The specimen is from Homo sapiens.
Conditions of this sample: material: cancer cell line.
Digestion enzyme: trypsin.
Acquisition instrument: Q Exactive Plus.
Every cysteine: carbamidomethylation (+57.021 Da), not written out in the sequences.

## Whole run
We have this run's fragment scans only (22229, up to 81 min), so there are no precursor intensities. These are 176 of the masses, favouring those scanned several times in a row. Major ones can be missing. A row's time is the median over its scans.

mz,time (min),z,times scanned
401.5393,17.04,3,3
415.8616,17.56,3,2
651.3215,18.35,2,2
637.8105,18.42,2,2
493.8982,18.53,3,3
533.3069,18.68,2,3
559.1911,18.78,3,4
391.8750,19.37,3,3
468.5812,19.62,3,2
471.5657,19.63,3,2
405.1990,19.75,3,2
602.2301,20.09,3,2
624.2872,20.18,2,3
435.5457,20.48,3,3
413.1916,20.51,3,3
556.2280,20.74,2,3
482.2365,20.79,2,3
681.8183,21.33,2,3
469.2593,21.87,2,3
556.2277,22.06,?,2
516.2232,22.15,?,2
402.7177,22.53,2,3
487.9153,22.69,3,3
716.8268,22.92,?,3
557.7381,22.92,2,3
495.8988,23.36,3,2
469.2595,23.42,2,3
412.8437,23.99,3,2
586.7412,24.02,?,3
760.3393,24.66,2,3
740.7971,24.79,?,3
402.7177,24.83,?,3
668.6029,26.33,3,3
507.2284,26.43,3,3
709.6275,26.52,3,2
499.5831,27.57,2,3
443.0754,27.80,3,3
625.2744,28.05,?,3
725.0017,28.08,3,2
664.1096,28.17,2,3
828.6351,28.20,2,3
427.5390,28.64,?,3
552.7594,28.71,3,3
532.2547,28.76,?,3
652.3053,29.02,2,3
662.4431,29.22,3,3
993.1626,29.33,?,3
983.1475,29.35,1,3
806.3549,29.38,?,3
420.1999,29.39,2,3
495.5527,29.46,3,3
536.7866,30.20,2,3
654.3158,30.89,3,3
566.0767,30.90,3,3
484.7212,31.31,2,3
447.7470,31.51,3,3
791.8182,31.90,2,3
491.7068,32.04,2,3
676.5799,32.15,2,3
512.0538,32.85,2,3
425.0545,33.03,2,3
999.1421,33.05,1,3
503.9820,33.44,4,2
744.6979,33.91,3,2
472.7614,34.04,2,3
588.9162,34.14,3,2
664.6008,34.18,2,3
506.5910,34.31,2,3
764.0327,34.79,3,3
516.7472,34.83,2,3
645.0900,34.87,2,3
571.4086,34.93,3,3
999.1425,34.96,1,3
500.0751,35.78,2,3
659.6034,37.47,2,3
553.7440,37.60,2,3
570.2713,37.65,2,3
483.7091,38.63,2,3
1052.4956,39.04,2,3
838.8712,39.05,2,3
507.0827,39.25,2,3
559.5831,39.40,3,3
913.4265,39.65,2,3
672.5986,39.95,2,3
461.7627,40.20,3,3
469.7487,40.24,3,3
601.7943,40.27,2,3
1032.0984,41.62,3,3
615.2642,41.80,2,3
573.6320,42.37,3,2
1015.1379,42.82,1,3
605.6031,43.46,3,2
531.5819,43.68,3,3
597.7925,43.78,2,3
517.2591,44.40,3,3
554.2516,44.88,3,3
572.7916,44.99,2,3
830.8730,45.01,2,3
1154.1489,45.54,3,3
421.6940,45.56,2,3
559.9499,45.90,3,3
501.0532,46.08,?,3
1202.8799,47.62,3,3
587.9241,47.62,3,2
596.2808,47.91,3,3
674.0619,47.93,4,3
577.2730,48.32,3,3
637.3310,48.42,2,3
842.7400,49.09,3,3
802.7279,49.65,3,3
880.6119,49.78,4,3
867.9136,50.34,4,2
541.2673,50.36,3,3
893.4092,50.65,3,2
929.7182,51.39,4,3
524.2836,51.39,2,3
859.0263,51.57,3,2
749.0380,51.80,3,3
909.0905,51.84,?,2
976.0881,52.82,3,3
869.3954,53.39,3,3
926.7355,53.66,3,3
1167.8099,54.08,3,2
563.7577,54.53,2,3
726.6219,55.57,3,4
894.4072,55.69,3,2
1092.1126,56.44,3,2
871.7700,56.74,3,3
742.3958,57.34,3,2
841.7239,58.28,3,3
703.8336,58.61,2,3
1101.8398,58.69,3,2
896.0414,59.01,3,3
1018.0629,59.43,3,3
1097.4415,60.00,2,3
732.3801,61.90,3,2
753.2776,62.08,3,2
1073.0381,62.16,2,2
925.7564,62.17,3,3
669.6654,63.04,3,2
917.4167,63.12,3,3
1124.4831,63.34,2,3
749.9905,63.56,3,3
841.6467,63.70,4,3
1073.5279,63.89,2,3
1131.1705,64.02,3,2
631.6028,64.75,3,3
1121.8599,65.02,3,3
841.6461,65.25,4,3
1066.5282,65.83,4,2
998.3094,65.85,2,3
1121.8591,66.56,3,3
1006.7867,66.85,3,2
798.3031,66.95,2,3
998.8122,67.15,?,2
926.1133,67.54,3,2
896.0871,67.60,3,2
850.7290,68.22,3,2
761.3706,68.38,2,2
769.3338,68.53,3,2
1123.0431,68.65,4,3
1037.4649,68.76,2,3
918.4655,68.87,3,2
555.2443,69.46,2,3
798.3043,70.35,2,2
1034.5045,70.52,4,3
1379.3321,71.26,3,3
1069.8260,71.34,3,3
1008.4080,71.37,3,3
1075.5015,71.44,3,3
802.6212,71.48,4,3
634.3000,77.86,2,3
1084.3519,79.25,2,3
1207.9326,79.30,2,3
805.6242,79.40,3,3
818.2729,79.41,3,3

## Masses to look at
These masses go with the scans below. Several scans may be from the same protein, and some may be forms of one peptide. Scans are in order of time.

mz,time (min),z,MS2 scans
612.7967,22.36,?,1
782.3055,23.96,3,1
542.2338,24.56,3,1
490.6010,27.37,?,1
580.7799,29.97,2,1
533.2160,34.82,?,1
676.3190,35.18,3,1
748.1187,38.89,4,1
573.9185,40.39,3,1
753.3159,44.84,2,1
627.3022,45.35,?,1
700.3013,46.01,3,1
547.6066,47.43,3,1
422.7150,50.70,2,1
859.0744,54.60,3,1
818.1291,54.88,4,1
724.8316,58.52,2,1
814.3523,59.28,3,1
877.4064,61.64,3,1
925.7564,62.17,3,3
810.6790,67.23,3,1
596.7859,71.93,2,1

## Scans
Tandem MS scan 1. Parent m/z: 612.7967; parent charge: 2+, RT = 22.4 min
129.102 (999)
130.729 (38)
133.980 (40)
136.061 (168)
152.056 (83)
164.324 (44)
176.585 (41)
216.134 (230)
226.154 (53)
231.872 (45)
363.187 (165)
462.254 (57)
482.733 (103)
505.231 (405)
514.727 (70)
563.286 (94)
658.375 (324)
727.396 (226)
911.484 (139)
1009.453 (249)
ID: SKPSS[Phospho]PVVSEK (good, 90%); else SKPS[Phospho]SPVVSEK (speculative, 5%)
Source protein: SAM and SH3 domain-containing protein 3 (SASH3, O75995)
Assigned peaks (first sequence):
y1-H2O 129.102
b2 216.134
internal KP 226.154
y3 363.187
y4 462.254
y9++ 505.231
y6 658.375
y7-H3PO4 727.396
y9-H3PO4 911.484
y9 1009.453

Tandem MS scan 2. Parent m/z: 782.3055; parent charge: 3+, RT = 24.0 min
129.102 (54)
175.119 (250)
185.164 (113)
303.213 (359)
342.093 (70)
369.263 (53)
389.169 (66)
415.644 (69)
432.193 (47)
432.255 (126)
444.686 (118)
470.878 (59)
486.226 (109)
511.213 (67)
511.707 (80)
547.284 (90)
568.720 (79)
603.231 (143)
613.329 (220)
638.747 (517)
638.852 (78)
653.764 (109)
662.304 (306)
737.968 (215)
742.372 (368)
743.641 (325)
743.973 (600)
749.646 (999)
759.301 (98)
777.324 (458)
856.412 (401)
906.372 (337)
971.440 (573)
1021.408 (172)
ID: LVREDENDAS[Phospho]DDEDDDEKR (firm, 99%)
Source protein: PAX3- and PAX7-binding protein 1 (PAXBP1, Q9Y5B6)
Assigned peaks:
y1 175.119
a2 185.164
y2 303.213
b3 369.263
y6++ 389.169
y3 432.255
y7-H2O++ 444.686
b8++ 486.226
y8++ 511.213
y4 547.284
y9++ 568.720
y10-H3PO4++ 603.231
b5 613.329
y11-H3PO4++ 638.747
y5 662.304
b6 742.372
parent-H3PO4+++ 749.646
y6 777.324
b7 856.412
y7 906.372
b8 971.440
y8 1021.408

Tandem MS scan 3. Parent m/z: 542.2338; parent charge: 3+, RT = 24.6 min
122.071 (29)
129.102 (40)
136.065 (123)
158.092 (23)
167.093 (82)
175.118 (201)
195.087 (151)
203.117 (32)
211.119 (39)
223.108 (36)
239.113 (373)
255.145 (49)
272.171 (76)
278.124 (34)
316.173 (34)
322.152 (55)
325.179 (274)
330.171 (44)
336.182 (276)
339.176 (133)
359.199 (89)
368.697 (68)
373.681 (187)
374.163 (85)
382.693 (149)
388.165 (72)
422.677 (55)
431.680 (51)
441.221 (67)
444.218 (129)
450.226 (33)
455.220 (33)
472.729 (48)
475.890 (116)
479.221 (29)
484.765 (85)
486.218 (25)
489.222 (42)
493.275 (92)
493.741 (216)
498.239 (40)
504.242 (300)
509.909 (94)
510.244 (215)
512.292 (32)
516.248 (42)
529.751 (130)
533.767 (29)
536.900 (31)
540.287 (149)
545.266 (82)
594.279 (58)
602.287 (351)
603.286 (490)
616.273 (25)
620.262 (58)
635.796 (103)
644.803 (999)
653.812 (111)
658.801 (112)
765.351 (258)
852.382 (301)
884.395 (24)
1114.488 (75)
ID: THT[Phospho]FNSGEARPGDR (good, 95%)
Source protein: Semaphorin-6B (SEMA6B, Q9H3T3)
Assigned peaks:
y1-NH3 158.092
y1 175.118
a2 211.119
b2 239.113
b3-H3PO4 322.152
y6++ 336.182
y4 444.218
y9++ 472.729
y10++ 529.751
y11-H2O++ 594.279
y11++ 603.286
y12-H3PO4++ 644.803

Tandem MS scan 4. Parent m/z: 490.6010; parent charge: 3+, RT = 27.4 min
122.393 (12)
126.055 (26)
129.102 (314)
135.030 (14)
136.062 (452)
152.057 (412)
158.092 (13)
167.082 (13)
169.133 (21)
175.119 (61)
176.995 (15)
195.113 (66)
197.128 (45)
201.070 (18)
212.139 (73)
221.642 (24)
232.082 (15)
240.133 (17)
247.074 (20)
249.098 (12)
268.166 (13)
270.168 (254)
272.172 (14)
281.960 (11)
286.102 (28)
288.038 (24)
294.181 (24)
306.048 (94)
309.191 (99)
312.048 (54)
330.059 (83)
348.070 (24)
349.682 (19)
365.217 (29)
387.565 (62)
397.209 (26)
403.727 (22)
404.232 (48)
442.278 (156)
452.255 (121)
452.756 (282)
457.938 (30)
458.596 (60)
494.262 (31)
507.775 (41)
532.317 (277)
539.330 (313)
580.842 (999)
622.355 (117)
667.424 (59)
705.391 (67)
ID: T[Phospho]KPPVAEKPPVAR (firm, 99%)
Source protein: NHS-like protein 2 (NHSL2, Q5HYW2)
Assigned peaks:
y1-NH3 158.092
internal PV-CO 169.133
y1 175.119
internal PP 195.113
internal PV 197.128
b2-H3PO4 212.139
y4++ 221.642
internal PVA 268.166
y5++ 270.168
internal PPV 294.181
b3-H3PO4 309.191
internal PPVA 365.217
y11+++ 387.565
internal PVAE 397.209
y4 442.278
parent-H3PO4+++ 457.938
internal PPVAE 494.262
y10++ 532.317
y5 539.330
y11++ 580.842
internal PPVAEK 622.355
y6 667.424
b7-H3PO4 705.391

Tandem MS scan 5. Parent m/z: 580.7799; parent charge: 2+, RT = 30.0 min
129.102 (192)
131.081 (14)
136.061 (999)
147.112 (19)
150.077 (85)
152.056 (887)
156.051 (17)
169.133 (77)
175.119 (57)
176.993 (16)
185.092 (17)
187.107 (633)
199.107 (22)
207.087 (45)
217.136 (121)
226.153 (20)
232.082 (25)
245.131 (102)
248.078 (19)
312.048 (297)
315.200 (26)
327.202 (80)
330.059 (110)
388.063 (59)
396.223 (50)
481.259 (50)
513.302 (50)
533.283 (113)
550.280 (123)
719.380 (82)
ID: IMVHS[Phospho]PTKPA (firm, 99%)
Source protein: Deubiquitinase MYSM1 (MYSM1, Q5VVJ2)
Assigned peaks:
y2 187.107
a2 217.136
b2 245.131
y3 315.200
internal PTK 327.202
b4 481.259
y5 513.302
b5-H3PO4 550.280
y7-H3PO4 719.380

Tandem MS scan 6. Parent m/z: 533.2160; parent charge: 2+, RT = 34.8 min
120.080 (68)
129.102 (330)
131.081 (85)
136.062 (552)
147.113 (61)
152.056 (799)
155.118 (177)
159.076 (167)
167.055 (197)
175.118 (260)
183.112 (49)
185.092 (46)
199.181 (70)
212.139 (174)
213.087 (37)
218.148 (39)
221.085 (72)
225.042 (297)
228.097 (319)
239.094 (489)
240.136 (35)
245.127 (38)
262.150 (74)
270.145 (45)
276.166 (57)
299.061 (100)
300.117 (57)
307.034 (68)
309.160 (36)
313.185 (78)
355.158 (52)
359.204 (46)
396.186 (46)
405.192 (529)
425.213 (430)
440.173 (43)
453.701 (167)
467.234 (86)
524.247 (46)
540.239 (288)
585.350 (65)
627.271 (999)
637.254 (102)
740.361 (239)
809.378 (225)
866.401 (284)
ID: TGS[Phospho]LSDYSR (firm, 99%)
Source protein: Krueppel-like factor 13 (KLF13, Q9Y2Y9)
Assigned peaks:
a2 131.081
b2 159.076
y1 175.118
b3-H3PO4 228.097
y2-NH3 245.127
y2 262.150
y7-H3PO4++ 405.192
y3 425.213
y4 540.239
y5 627.271
y6 740.361
y7-H3PO4 809.378
y8-H3PO4 866.401

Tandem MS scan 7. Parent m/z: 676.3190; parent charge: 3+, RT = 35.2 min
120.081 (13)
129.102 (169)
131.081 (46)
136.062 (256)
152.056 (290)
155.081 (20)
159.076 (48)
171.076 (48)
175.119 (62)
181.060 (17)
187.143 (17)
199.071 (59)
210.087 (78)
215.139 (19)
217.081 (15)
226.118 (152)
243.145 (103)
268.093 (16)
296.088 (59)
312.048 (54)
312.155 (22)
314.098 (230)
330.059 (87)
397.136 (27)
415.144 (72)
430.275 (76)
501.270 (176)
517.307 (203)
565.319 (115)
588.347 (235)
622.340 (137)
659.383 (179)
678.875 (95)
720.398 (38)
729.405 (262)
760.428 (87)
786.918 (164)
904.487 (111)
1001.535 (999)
ID: ASS[Phospho]EDTLNKPGSTAASGVVR (good, 85%); else AS[Phospho]SEDTLNKPGSTAASGVVR (speculative, 15%)
Source protein: Cytospin-B (SPECC1, Q5M775)
Assigned peaks (first sequence):
a2 131.081
internal PG 155.081
b2 159.076
y1 175.119
internal TL-CO 187.143
internal DT-H2O 199.071
internal TL 215.139
internal DT 217.081
internal NK 243.145
y4 430.275
y11++ 501.270
y5 517.307
y12++ 565.319
y6 588.347
y13++ 622.340
y7 659.383
y14++ 678.875
y15-H2O++ 720.398
y15++ 729.405
y8 760.428
y16++ 786.918
y10 904.487
y11 1001.535

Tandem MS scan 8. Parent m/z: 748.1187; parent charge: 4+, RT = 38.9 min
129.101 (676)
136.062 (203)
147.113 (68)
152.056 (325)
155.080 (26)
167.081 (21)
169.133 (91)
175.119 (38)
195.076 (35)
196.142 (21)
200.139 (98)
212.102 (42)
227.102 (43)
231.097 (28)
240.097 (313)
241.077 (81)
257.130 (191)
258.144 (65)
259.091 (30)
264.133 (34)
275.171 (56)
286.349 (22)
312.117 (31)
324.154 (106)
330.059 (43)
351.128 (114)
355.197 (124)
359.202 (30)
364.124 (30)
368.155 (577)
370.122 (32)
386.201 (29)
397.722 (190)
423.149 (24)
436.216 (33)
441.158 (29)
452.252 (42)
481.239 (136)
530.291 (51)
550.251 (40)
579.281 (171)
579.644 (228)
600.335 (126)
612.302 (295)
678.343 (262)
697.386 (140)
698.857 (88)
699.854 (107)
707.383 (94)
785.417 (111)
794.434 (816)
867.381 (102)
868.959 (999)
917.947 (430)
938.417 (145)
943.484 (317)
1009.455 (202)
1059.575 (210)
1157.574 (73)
ID: QQQLEEEAAKPPEPEKPVS[Phospho]PPPVEQK (good, 90%)
Source protein: Nuclear receptor corepressor 1 (NCOR1, O75376)
Assigned peaks:
y1-H2O 129.101
y1 147.113
internal AK 200.139
internal PE 227.102
internal EE-CO 231.097
b2-NH3 240.097
y2-NH3 258.144
internal EE 259.091
y2 275.171
internal PPE 324.154
internal PEK 355.197
internal PVS[Phospho] 364.124
b3-NH3 368.155
y3-H2O 386.201
y7++ 397.722
internal KPPE 452.252
b4-NH3 481.239
y10-H3PO4++ 530.291
internal PPEPE 550.251
y10++ 579.281
y5 600.335
y16+++ 612.302
internal PPEPEK 678.343
y6 697.386
y13-H3PO4++ 707.383
y7 794.434
b7-H2O 867.381
y16-H3PO4++ 868.959
y16++ 917.947
b8-H2O 938.417
b9-H2O 1009.455
y10-H3PO4 1059.575

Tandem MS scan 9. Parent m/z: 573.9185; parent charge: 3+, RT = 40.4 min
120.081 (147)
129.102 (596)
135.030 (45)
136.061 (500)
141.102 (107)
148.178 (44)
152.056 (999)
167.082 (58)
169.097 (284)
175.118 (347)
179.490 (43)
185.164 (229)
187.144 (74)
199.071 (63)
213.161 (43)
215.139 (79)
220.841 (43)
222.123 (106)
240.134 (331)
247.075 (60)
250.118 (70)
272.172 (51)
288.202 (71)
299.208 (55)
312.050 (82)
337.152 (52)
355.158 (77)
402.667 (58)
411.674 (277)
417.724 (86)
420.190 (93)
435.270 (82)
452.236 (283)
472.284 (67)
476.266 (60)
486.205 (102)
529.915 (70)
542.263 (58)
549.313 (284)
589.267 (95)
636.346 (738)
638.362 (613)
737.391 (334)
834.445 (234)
ID: EKDMSQS[Phospho]PTSNFIR (good, 95%)
Source protein: Dedicator of cytokinesis protein 10 (DOCK10, Q96BY6)
Assigned peaks:
immonium F 120.081
y1 175.118
b2-H2O 240.134
y2 288.202
b3-H2O 355.158
y7++ 417.724
y3 435.270
y8-H3PO4++ 452.236
b4-H2O 486.205
y4 549.313
y5 636.346
y6 737.391
y7 834.445

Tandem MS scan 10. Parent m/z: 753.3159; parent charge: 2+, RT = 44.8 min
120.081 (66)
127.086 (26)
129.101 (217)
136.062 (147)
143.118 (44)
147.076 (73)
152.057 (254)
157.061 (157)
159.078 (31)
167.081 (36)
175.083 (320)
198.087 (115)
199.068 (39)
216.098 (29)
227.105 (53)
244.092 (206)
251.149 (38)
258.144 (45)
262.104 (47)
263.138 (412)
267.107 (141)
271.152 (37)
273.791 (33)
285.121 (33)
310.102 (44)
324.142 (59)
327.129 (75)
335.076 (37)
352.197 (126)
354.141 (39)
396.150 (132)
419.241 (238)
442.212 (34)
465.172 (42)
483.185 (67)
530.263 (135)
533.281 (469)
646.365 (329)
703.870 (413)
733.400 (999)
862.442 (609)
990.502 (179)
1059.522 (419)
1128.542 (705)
ID: SSSSS[Phospho]QESLNRPF (good, 95%)
Source protein: CLIP-associating protein 2 (CLASP2, O75122)
Assigned peaks:
immonium F 120.081
a2 147.076
b2-H2O 157.061
b3-H2O 244.092
b3 262.104
y2 263.138
internal NR 271.152
y3 419.241
y9-H3PO4++ 530.263
y4 533.281
y5 646.365
y6 733.400
y7 862.442
y8 990.502
y9-H3PO4 1059.522

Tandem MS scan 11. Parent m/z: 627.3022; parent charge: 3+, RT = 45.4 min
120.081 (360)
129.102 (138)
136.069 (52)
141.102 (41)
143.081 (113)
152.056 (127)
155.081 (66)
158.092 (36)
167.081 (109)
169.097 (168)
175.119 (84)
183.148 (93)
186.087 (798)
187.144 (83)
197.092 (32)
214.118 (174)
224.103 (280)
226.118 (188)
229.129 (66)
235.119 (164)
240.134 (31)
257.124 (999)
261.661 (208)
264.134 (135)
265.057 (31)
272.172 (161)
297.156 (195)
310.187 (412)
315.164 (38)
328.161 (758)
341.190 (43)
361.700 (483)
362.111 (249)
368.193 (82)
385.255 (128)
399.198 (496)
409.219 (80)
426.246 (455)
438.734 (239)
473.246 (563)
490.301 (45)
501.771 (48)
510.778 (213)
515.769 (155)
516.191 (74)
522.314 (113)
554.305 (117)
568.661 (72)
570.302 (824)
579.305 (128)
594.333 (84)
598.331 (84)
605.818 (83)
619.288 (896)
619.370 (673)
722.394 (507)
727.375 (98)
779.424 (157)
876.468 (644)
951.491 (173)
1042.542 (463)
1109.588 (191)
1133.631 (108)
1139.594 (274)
ID: KS[Phospho]EDFVKDSELHLPR (speculative, 30%)
Source protein: Ubiquitin carboxyl-terminal hydrolase 42 (USP42, Q9H9J4), if the peptide is right
Assigned peaks:
immonium F 120.081
y1-NH3 158.092
y1 175.119
y4++ 261.661
y2 272.172
y3 385.255
y4 522.314

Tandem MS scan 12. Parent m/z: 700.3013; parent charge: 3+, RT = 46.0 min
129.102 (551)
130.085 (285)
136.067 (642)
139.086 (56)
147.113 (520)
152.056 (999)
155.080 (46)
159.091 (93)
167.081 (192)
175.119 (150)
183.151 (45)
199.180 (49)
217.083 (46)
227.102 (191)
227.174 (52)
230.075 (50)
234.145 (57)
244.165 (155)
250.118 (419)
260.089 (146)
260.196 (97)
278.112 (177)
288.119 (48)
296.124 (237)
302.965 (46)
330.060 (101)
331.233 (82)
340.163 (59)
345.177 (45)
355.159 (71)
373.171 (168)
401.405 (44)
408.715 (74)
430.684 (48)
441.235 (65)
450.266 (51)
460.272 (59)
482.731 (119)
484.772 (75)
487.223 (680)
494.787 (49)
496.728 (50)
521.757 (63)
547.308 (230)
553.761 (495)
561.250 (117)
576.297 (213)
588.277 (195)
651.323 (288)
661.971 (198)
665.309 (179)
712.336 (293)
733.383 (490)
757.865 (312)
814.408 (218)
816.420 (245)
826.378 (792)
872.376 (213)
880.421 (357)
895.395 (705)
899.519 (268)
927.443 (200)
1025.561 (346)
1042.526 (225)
ID: DNTRPGANS[Phospho]PEM[Oxidation]WSEAIK (firm, 99%)
Source protein: ATP-dependent RNA helicase DDX1 (DDX1, Q92499)
Assigned peaks:
y1-H2O 129.102
y1-NH3 130.085
y1 147.113
internal PG 155.080
immonium W 159.091
internal SE 217.083
internal PE 227.102
b2 230.075
y2 260.196
internal SEA 288.119
y3 331.233
internal PGAN 340.163
y4 460.272
b4 487.223
b10-H3PO4++ 496.728
y5 547.308
y9++ 553.761
b11-H3PO4++ 561.250
y10-H3PO4++ 588.277
b7 712.336
y6 733.383
y7-CH4SO 816.420
b8 826.378
y7 880.421
b9-H3PO4 895.395

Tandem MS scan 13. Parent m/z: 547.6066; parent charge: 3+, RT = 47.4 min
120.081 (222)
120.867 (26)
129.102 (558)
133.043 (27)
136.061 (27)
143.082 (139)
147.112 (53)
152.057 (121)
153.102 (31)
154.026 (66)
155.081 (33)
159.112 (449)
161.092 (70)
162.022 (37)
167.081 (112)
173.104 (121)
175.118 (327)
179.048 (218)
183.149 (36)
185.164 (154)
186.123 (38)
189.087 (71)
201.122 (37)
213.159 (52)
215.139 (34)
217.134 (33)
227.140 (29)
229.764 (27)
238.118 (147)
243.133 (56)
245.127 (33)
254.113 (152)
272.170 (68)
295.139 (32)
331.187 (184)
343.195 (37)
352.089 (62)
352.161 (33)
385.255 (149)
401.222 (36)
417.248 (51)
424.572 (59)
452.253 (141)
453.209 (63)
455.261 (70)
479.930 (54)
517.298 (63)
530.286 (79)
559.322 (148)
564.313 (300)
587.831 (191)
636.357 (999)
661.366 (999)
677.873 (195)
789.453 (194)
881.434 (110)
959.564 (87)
ID: STT[Phospho]PGGTGIKPFLER (firm, 98%)
Source protein: Anillin (ANLN, Q9NQW6)
Assigned peaks:
immonium F 120.081
internal PG 155.081
a2 161.092
y1 175.118
b2 189.087
internal LE-CO 215.139
internal PF-CO 217.134
internal LE 243.133
internal PF 245.127
y5++ 331.187
b3-H2O 352.089
y3 417.248
y12+++ 424.572
y10++ 559.322
y4 564.313
y11++ 587.831
y12++ 636.357
y5 661.366
y13-H3PO4++ 677.873
y6 789.453
y8 959.564

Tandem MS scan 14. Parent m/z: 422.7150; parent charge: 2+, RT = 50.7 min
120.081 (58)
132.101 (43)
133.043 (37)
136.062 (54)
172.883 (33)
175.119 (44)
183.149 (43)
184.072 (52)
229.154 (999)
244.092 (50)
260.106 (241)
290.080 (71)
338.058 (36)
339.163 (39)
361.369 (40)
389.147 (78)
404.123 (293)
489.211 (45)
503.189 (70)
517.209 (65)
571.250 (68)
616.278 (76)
ID: VCENIPI (firm, 98%)
Source protein: GTP-binding nuclear protein Ran (RAN, P62826)
Assigned peaks:
y1 132.101
immonium C(cam) 133.043
y2 229.154
internal EN 244.092
b2 260.106
internal CE 290.080
b3 389.147
internal CEN 404.123
b4 503.189
internal CENI 517.209
b5 616.278

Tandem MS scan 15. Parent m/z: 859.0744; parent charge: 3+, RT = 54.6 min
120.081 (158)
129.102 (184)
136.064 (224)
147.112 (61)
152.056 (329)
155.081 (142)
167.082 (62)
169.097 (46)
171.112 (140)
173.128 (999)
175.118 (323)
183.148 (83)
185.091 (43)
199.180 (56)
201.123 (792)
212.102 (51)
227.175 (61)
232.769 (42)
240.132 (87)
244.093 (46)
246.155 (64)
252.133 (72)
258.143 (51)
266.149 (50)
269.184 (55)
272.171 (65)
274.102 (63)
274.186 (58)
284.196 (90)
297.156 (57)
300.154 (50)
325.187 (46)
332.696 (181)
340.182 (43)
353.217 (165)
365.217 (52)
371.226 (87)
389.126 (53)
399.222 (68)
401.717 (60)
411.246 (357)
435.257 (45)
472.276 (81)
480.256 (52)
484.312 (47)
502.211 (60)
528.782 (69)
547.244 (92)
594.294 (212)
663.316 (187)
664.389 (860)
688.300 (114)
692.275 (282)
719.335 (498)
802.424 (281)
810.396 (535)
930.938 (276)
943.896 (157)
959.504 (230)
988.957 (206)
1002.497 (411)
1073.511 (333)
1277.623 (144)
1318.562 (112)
ID: SLLGLDSGELQSGPESSSS[Phospho]PGVHVR (tentative, 45%); else SLLGLDSGELQSGPESS[Phospho]SSPGVHVR (speculative, 15%); else SLLGLDSGELQSGPES[Phospho]SSSPGVHVR (speculative, 15%); else SLLGLDSGELQSGPESSS[Phospho]SPGVHVR (speculative, 10%)
Source protein: Tuberin (TSC2, P49815)
Assigned peaks (first sequence):
internal GP 155.081
internal LG 171.112
a2 173.128
y1 175.118
internal LL-CO 199.180
b2 201.123
internal LL 227.175
internal SGE 274.102
y2 274.186
internal LLG 284.196
internal GEL 300.154
y6++ 332.696
b4-H2O 353.217
b4 371.226
internal LGLD 399.222
y3 411.246
b5 484.312
y6 664.389
y13++ 688.300
y13-H3PO4 1277.623
y12 1318.562

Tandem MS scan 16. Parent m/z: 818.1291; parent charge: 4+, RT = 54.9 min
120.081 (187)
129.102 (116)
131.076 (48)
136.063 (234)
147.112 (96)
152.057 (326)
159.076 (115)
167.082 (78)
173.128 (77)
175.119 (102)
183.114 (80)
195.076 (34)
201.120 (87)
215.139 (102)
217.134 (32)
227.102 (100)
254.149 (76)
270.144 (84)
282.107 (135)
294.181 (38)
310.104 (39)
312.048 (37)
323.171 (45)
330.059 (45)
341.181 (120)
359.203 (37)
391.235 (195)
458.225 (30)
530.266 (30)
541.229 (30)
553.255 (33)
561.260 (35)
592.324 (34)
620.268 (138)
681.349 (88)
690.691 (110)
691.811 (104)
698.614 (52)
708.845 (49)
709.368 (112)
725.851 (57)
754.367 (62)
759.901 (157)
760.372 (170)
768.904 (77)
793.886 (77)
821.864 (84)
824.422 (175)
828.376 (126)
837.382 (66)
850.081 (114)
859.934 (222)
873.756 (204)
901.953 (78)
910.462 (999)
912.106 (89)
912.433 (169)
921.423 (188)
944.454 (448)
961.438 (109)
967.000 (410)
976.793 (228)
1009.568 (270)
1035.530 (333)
ID: ASLS[Phospho]PDASDFEHITAETPSRPLSSTSNPFK (good, 85%); else ASLSPDAS[Phospho]DFEHITAETPSRPLSSTSNPFK (speculative, 10%)
Source protein: Cytospin-B (SPECC1, Q5M775)
Assigned peaks (first sequence):
immonium F 120.081
y1-H2O 129.102
y1 147.112
b2 159.076
internal IT 215.139
b3-H2O 254.149
y2 294.181
b4-H3PO4 341.181
y3 391.235
b6-H3PO4 553.255
b12-H3PO4++ 620.268
y19+++ 690.691
y13++ 709.368
y14++ 759.901
y15++ 824.422
y23+++ 850.081
y16++ 859.934
y24+++ 873.756
y17-NH3++ 901.953
y17++ 910.462
y25+++ 912.106
y25+++ M+1 912.433
y26+++ 944.454
y18++ 967.000
y19++ 1035.530

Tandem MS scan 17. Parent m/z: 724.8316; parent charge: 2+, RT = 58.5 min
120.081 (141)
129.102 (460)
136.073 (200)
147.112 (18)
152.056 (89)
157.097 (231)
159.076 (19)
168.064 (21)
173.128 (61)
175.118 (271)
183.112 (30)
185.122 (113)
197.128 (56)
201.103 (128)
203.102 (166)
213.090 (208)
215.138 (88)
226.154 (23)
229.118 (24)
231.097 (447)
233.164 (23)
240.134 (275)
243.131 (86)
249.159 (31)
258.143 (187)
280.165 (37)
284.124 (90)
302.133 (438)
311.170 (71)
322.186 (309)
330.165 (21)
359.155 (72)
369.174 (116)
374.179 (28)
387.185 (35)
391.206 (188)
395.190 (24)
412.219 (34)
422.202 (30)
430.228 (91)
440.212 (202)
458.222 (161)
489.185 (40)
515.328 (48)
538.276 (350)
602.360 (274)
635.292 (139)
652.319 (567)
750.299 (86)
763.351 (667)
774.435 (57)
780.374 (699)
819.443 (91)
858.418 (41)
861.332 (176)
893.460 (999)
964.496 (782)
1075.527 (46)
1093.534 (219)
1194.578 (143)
ID: GVTEAIQNFS[Phospho]FR (firm, 99%)
Source protein: CLIP-associating protein 2 (CLASP2, O75122)
Assigned peaks:
immonium F 120.081
a2 129.102
b2 157.097
y1 175.118
internal TE-CO 203.102
internal TE 231.097
b3-H2O 240.134
b3 258.143
internal TEA-H2O 284.124
internal TEA 302.133
y2 322.186
internal VTE 330.165
b4-H2O 369.174
b4 387.185
y3-H3PO4 391.206
a5 430.228
b5-H2O 440.212
b5 458.222
y3 489.185
y4-H3PO4 538.276
y5-H3PO4 652.319
y5 750.299
y6-H3PO4 780.374
y6-NH3 861.332
y7-H3PO4 893.460
y8-H3PO4 964.496
y9-H3PO4 1093.534
y10-H3PO4 1194.578

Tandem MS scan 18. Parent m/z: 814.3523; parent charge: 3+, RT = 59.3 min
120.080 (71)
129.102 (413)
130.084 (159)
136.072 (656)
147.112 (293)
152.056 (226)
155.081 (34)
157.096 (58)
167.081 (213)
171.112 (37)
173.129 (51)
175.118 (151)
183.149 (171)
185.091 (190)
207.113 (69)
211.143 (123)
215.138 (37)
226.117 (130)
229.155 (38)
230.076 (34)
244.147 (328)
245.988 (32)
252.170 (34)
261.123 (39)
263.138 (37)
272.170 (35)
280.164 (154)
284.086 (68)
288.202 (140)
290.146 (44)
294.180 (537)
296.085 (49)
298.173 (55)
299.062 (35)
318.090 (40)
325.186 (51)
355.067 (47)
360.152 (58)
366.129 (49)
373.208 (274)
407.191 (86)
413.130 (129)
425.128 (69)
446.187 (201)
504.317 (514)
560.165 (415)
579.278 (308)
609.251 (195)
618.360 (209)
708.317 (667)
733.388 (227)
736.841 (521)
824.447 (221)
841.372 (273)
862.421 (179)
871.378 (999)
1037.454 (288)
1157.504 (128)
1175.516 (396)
ID: KDSDYVYPSLES[Phospho]DEDNPIFK (good, 90%); else KDSDYVYPS[Phospho]LESDEDNPIFK (speculative, 10%)
Source protein: Lysine-specific demethylase PHF2 (PHF2, O75151)
Assigned peaks (first sequence):
immonium F 120.080
y1-H2O 129.102
y1-NH3 130.084
y1 147.112
internal PS-CO 157.096
internal PS-H2O 167.081
internal PI-CO 183.149
internal PS 185.091
internal PI 211.143
b2-H2O 226.117
internal DN 230.076
y4-NH3++ 244.147
internal YP 261.123
internal YV 263.138
internal PSL-H2O 280.164
y2 294.180
internal PSL 298.173
internal DSD 318.090
internal NPI 325.186
internal SDY 366.129
b4 446.187
y4 504.317
b5 609.251
y5 618.360
b6 708.317
y6 733.388
y13-H3PO4++ 736.841
y7 862.421
b7 871.378
b9-H2O 1037.454
y10-H3PO4 1175.516

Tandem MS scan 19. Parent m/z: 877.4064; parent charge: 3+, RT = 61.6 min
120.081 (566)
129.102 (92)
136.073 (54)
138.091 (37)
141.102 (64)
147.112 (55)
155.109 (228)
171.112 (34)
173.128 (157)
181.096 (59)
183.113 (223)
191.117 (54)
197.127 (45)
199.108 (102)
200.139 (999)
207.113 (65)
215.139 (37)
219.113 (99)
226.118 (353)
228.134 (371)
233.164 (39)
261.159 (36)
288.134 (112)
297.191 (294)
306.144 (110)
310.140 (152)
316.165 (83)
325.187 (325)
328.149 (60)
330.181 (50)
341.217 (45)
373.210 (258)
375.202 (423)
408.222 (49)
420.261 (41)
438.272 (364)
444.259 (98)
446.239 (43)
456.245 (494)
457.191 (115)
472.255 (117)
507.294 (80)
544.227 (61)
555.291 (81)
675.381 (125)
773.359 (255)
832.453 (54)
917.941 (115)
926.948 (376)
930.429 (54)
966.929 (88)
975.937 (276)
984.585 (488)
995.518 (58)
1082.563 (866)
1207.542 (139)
ID: NLFASFPTEESSINYTFKT[Phospho]PEK (good, 90%)
Source protein: E3 SUMO-protein ligase RanBP2 (RANBP2, P49792)
Assigned peaks:
immonium F 120.081
y1-H2O 129.102
immonium Y 136.073
y1 147.112
internal PT-CO 171.112
internal PT-H2O 181.096
internal FA-CO 191.117
internal PT 199.108
a2 200.139
internal FA 219.113
b2 228.134
internal LF-CO 233.164
internal LF 261.159
internal FAS-H2O 288.134
internal FAS 306.144
internal PTE-H2O 310.140
internal PTE 328.149
y3 373.210
b3 375.202
b4 446.239
y4-H3PO4 456.245
internal PTEE 457.191
internal PTEES 544.227
y7-H3PO4 832.453
y16-H3PO4++ 926.948
y7 930.429
y16-H2O++ 966.929
y16++ 975.937
y8-H3PO4 995.518
y9 1207.542

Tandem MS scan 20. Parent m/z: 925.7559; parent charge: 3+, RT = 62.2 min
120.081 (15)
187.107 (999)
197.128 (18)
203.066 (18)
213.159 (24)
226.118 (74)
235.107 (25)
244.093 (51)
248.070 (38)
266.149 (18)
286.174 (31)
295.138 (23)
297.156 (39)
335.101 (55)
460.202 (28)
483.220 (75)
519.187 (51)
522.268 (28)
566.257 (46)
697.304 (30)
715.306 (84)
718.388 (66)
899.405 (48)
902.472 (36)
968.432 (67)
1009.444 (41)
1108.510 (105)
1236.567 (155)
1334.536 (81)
ID: SCSPSPVS[Phospho]PQVQPQAADTISDSVAVPA (good, 90%)
Source protein: Anillin (ANLN, Q9NQW6)
Assigned peaks:
y2 187.107
internal PV 197.128
internal SD 203.066
internal PQ 226.118
b2 248.070
y3 286.174
internal PQA 297.156
b3 335.101
internal PQAAD 483.220
b5 519.187
b7-H2O 697.304
b7 715.306
b10-H3PO4 1009.444
b11-H3PO4 1108.510
b12-H3PO4 1236.567
b12 1334.536

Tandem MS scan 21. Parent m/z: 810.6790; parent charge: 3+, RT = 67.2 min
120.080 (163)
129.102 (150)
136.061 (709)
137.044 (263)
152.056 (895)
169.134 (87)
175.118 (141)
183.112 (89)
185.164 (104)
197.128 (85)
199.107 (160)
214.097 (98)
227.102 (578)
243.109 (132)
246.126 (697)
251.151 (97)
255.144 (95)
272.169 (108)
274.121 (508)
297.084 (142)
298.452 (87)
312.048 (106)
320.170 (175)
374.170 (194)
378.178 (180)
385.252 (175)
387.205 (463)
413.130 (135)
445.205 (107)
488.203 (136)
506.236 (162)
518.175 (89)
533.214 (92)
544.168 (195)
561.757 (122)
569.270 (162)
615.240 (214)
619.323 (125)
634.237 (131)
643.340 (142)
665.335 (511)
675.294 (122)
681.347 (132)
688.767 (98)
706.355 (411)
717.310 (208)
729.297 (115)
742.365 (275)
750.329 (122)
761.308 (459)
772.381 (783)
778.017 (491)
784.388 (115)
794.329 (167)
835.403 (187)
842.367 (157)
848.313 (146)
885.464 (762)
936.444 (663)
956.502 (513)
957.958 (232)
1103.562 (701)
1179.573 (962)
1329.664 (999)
ID: S[Phospho]IHS[Phospho]FMTHPEFAIEEELPR (firm, 98%)
Source protein: Plasma membrane calcium-transporting ATPase 4 (ATP2B4, P23634)
Assigned peaks:
immonium F 120.080
y1 175.118
b2-H3PO4 183.112
y2-NH3 255.144
y2 272.169
b3-H3PO4 320.170
internal PEF 374.170
y6-NH3++ 378.178
y3 385.252
internal PEFA 445.205
b10-H3PO4++ 615.240
b5-H3PO4 634.237
y5 643.340
y11++ 665.335
y6 772.381
parent-H3PO4+++ 778.017
y13++ 784.388
y7 885.464
y8 956.502
y16-H3PO4++ 957.958
y9 1103.562
y11 1329.664

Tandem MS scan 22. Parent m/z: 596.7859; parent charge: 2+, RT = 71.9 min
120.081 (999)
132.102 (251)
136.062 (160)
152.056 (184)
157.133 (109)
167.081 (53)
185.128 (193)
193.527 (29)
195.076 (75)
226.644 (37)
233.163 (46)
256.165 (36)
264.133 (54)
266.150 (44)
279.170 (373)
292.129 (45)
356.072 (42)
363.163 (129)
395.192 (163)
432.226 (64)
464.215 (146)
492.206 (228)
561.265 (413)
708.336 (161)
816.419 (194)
ID: ALAPS[Phospho]PPAEFI (fair, 65%)
Source protein: Methyl-CpG-binding domain protein 1 (MBD1, Q9UIS9), if the peptide is right
Assigned peaks:
immonium F 120.081
y1 132.102
a2 157.133
b2 185.128
b3 256.165
internal PPA 266.150
y2 279.170
internal PPAE 395.192
b9-H3PO4 816.419

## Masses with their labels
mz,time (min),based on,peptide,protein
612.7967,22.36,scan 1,SKPSS[Phospho]PVVSEK (site uncertain),SASH3
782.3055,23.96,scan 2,LVREDENDAS[Phospho]DDEDDDEKR,PAXBP1
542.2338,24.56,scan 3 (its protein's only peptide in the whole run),THT[Phospho]FNSGEARPGDR,SEMA6B (rests on one peptide)
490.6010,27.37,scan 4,T[Phospho]KPPVAEKPPVAR,NHSL2
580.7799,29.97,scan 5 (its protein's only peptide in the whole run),IMVHS[Phospho]PTKPA,MYSM1 (rests on one peptide)
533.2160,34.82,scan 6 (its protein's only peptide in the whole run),TGS[Phospho]LSDYSR,KLF13 (rests on one peptide)
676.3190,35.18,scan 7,ASS[Phospho]EDTLNKPGSTAASGVVR (site uncertain),SPECC1
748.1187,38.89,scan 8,QQQLEEEAAKPPEPEKPVS[Phospho]PPPVEQK,NCOR1
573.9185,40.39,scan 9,EKDMSQS[Phospho]PTSNFIR,DOCK10
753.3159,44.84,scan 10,SSSSS[Phospho]QESLNRPF,CLASP2
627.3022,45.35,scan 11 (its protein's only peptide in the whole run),KS[Phospho]EDFVKDSELHLPR (only a guess),"USP42, if the peptide is right (rests on one peptide)"
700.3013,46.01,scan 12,DNTRPGANS[Phospho]PEM[Oxidation]WSEAIK,DDX1
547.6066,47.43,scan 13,STT[Phospho]PGGTGIKPFLER,ANLN
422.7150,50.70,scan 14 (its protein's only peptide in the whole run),VCENIPI,RAN (rests on one peptide)
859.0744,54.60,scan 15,SLLGLDSGELQSGPESSSS[Phospho]PGVHVR (site uncertain),TSC2
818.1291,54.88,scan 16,ASLS[Phospho]PDASDFEHITAETPSRPLSSTSNPFK (site uncertain),SPECC1
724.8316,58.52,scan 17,GVTEAIQNFS[Phospho]FR,CLASP2
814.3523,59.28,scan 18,KDSDYVYPSLES[Phospho]DEDNPIFK (site uncertain),PHF2
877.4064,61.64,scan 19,NLFASFPTEESSINYTFKT[Phospho]PEK,RANBP2
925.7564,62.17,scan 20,SCSPSPVS[Phospho]PQVQPQAADTISDSVAVPA,ANLN
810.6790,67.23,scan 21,S[Phospho]IHS[Phospho]FMTHPEFAIEEELPR,ATP2B4
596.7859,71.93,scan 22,ALAPS[Phospho]PPAEFI (uncertain),"MBD1, if the peptide is right"

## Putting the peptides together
- Scans 7 and 16: 2 peptides of Cytospin-B (SPECC1, Q5M775). These scans cover residues 53-72 and 322-351 of its 1068 residues.
- Scans 10 and 17: 2 peptides of CLIP-associating protein 2 (CLASP2, O75122). These scans cover residues 323-335 and 943-954 of its 1294 residues.
- Scans 13 and 20: 2 peptides of Anillin (ANLN, Q9NQW6). These scans cover residues 95-121 and 362-376 of its 1124 residues.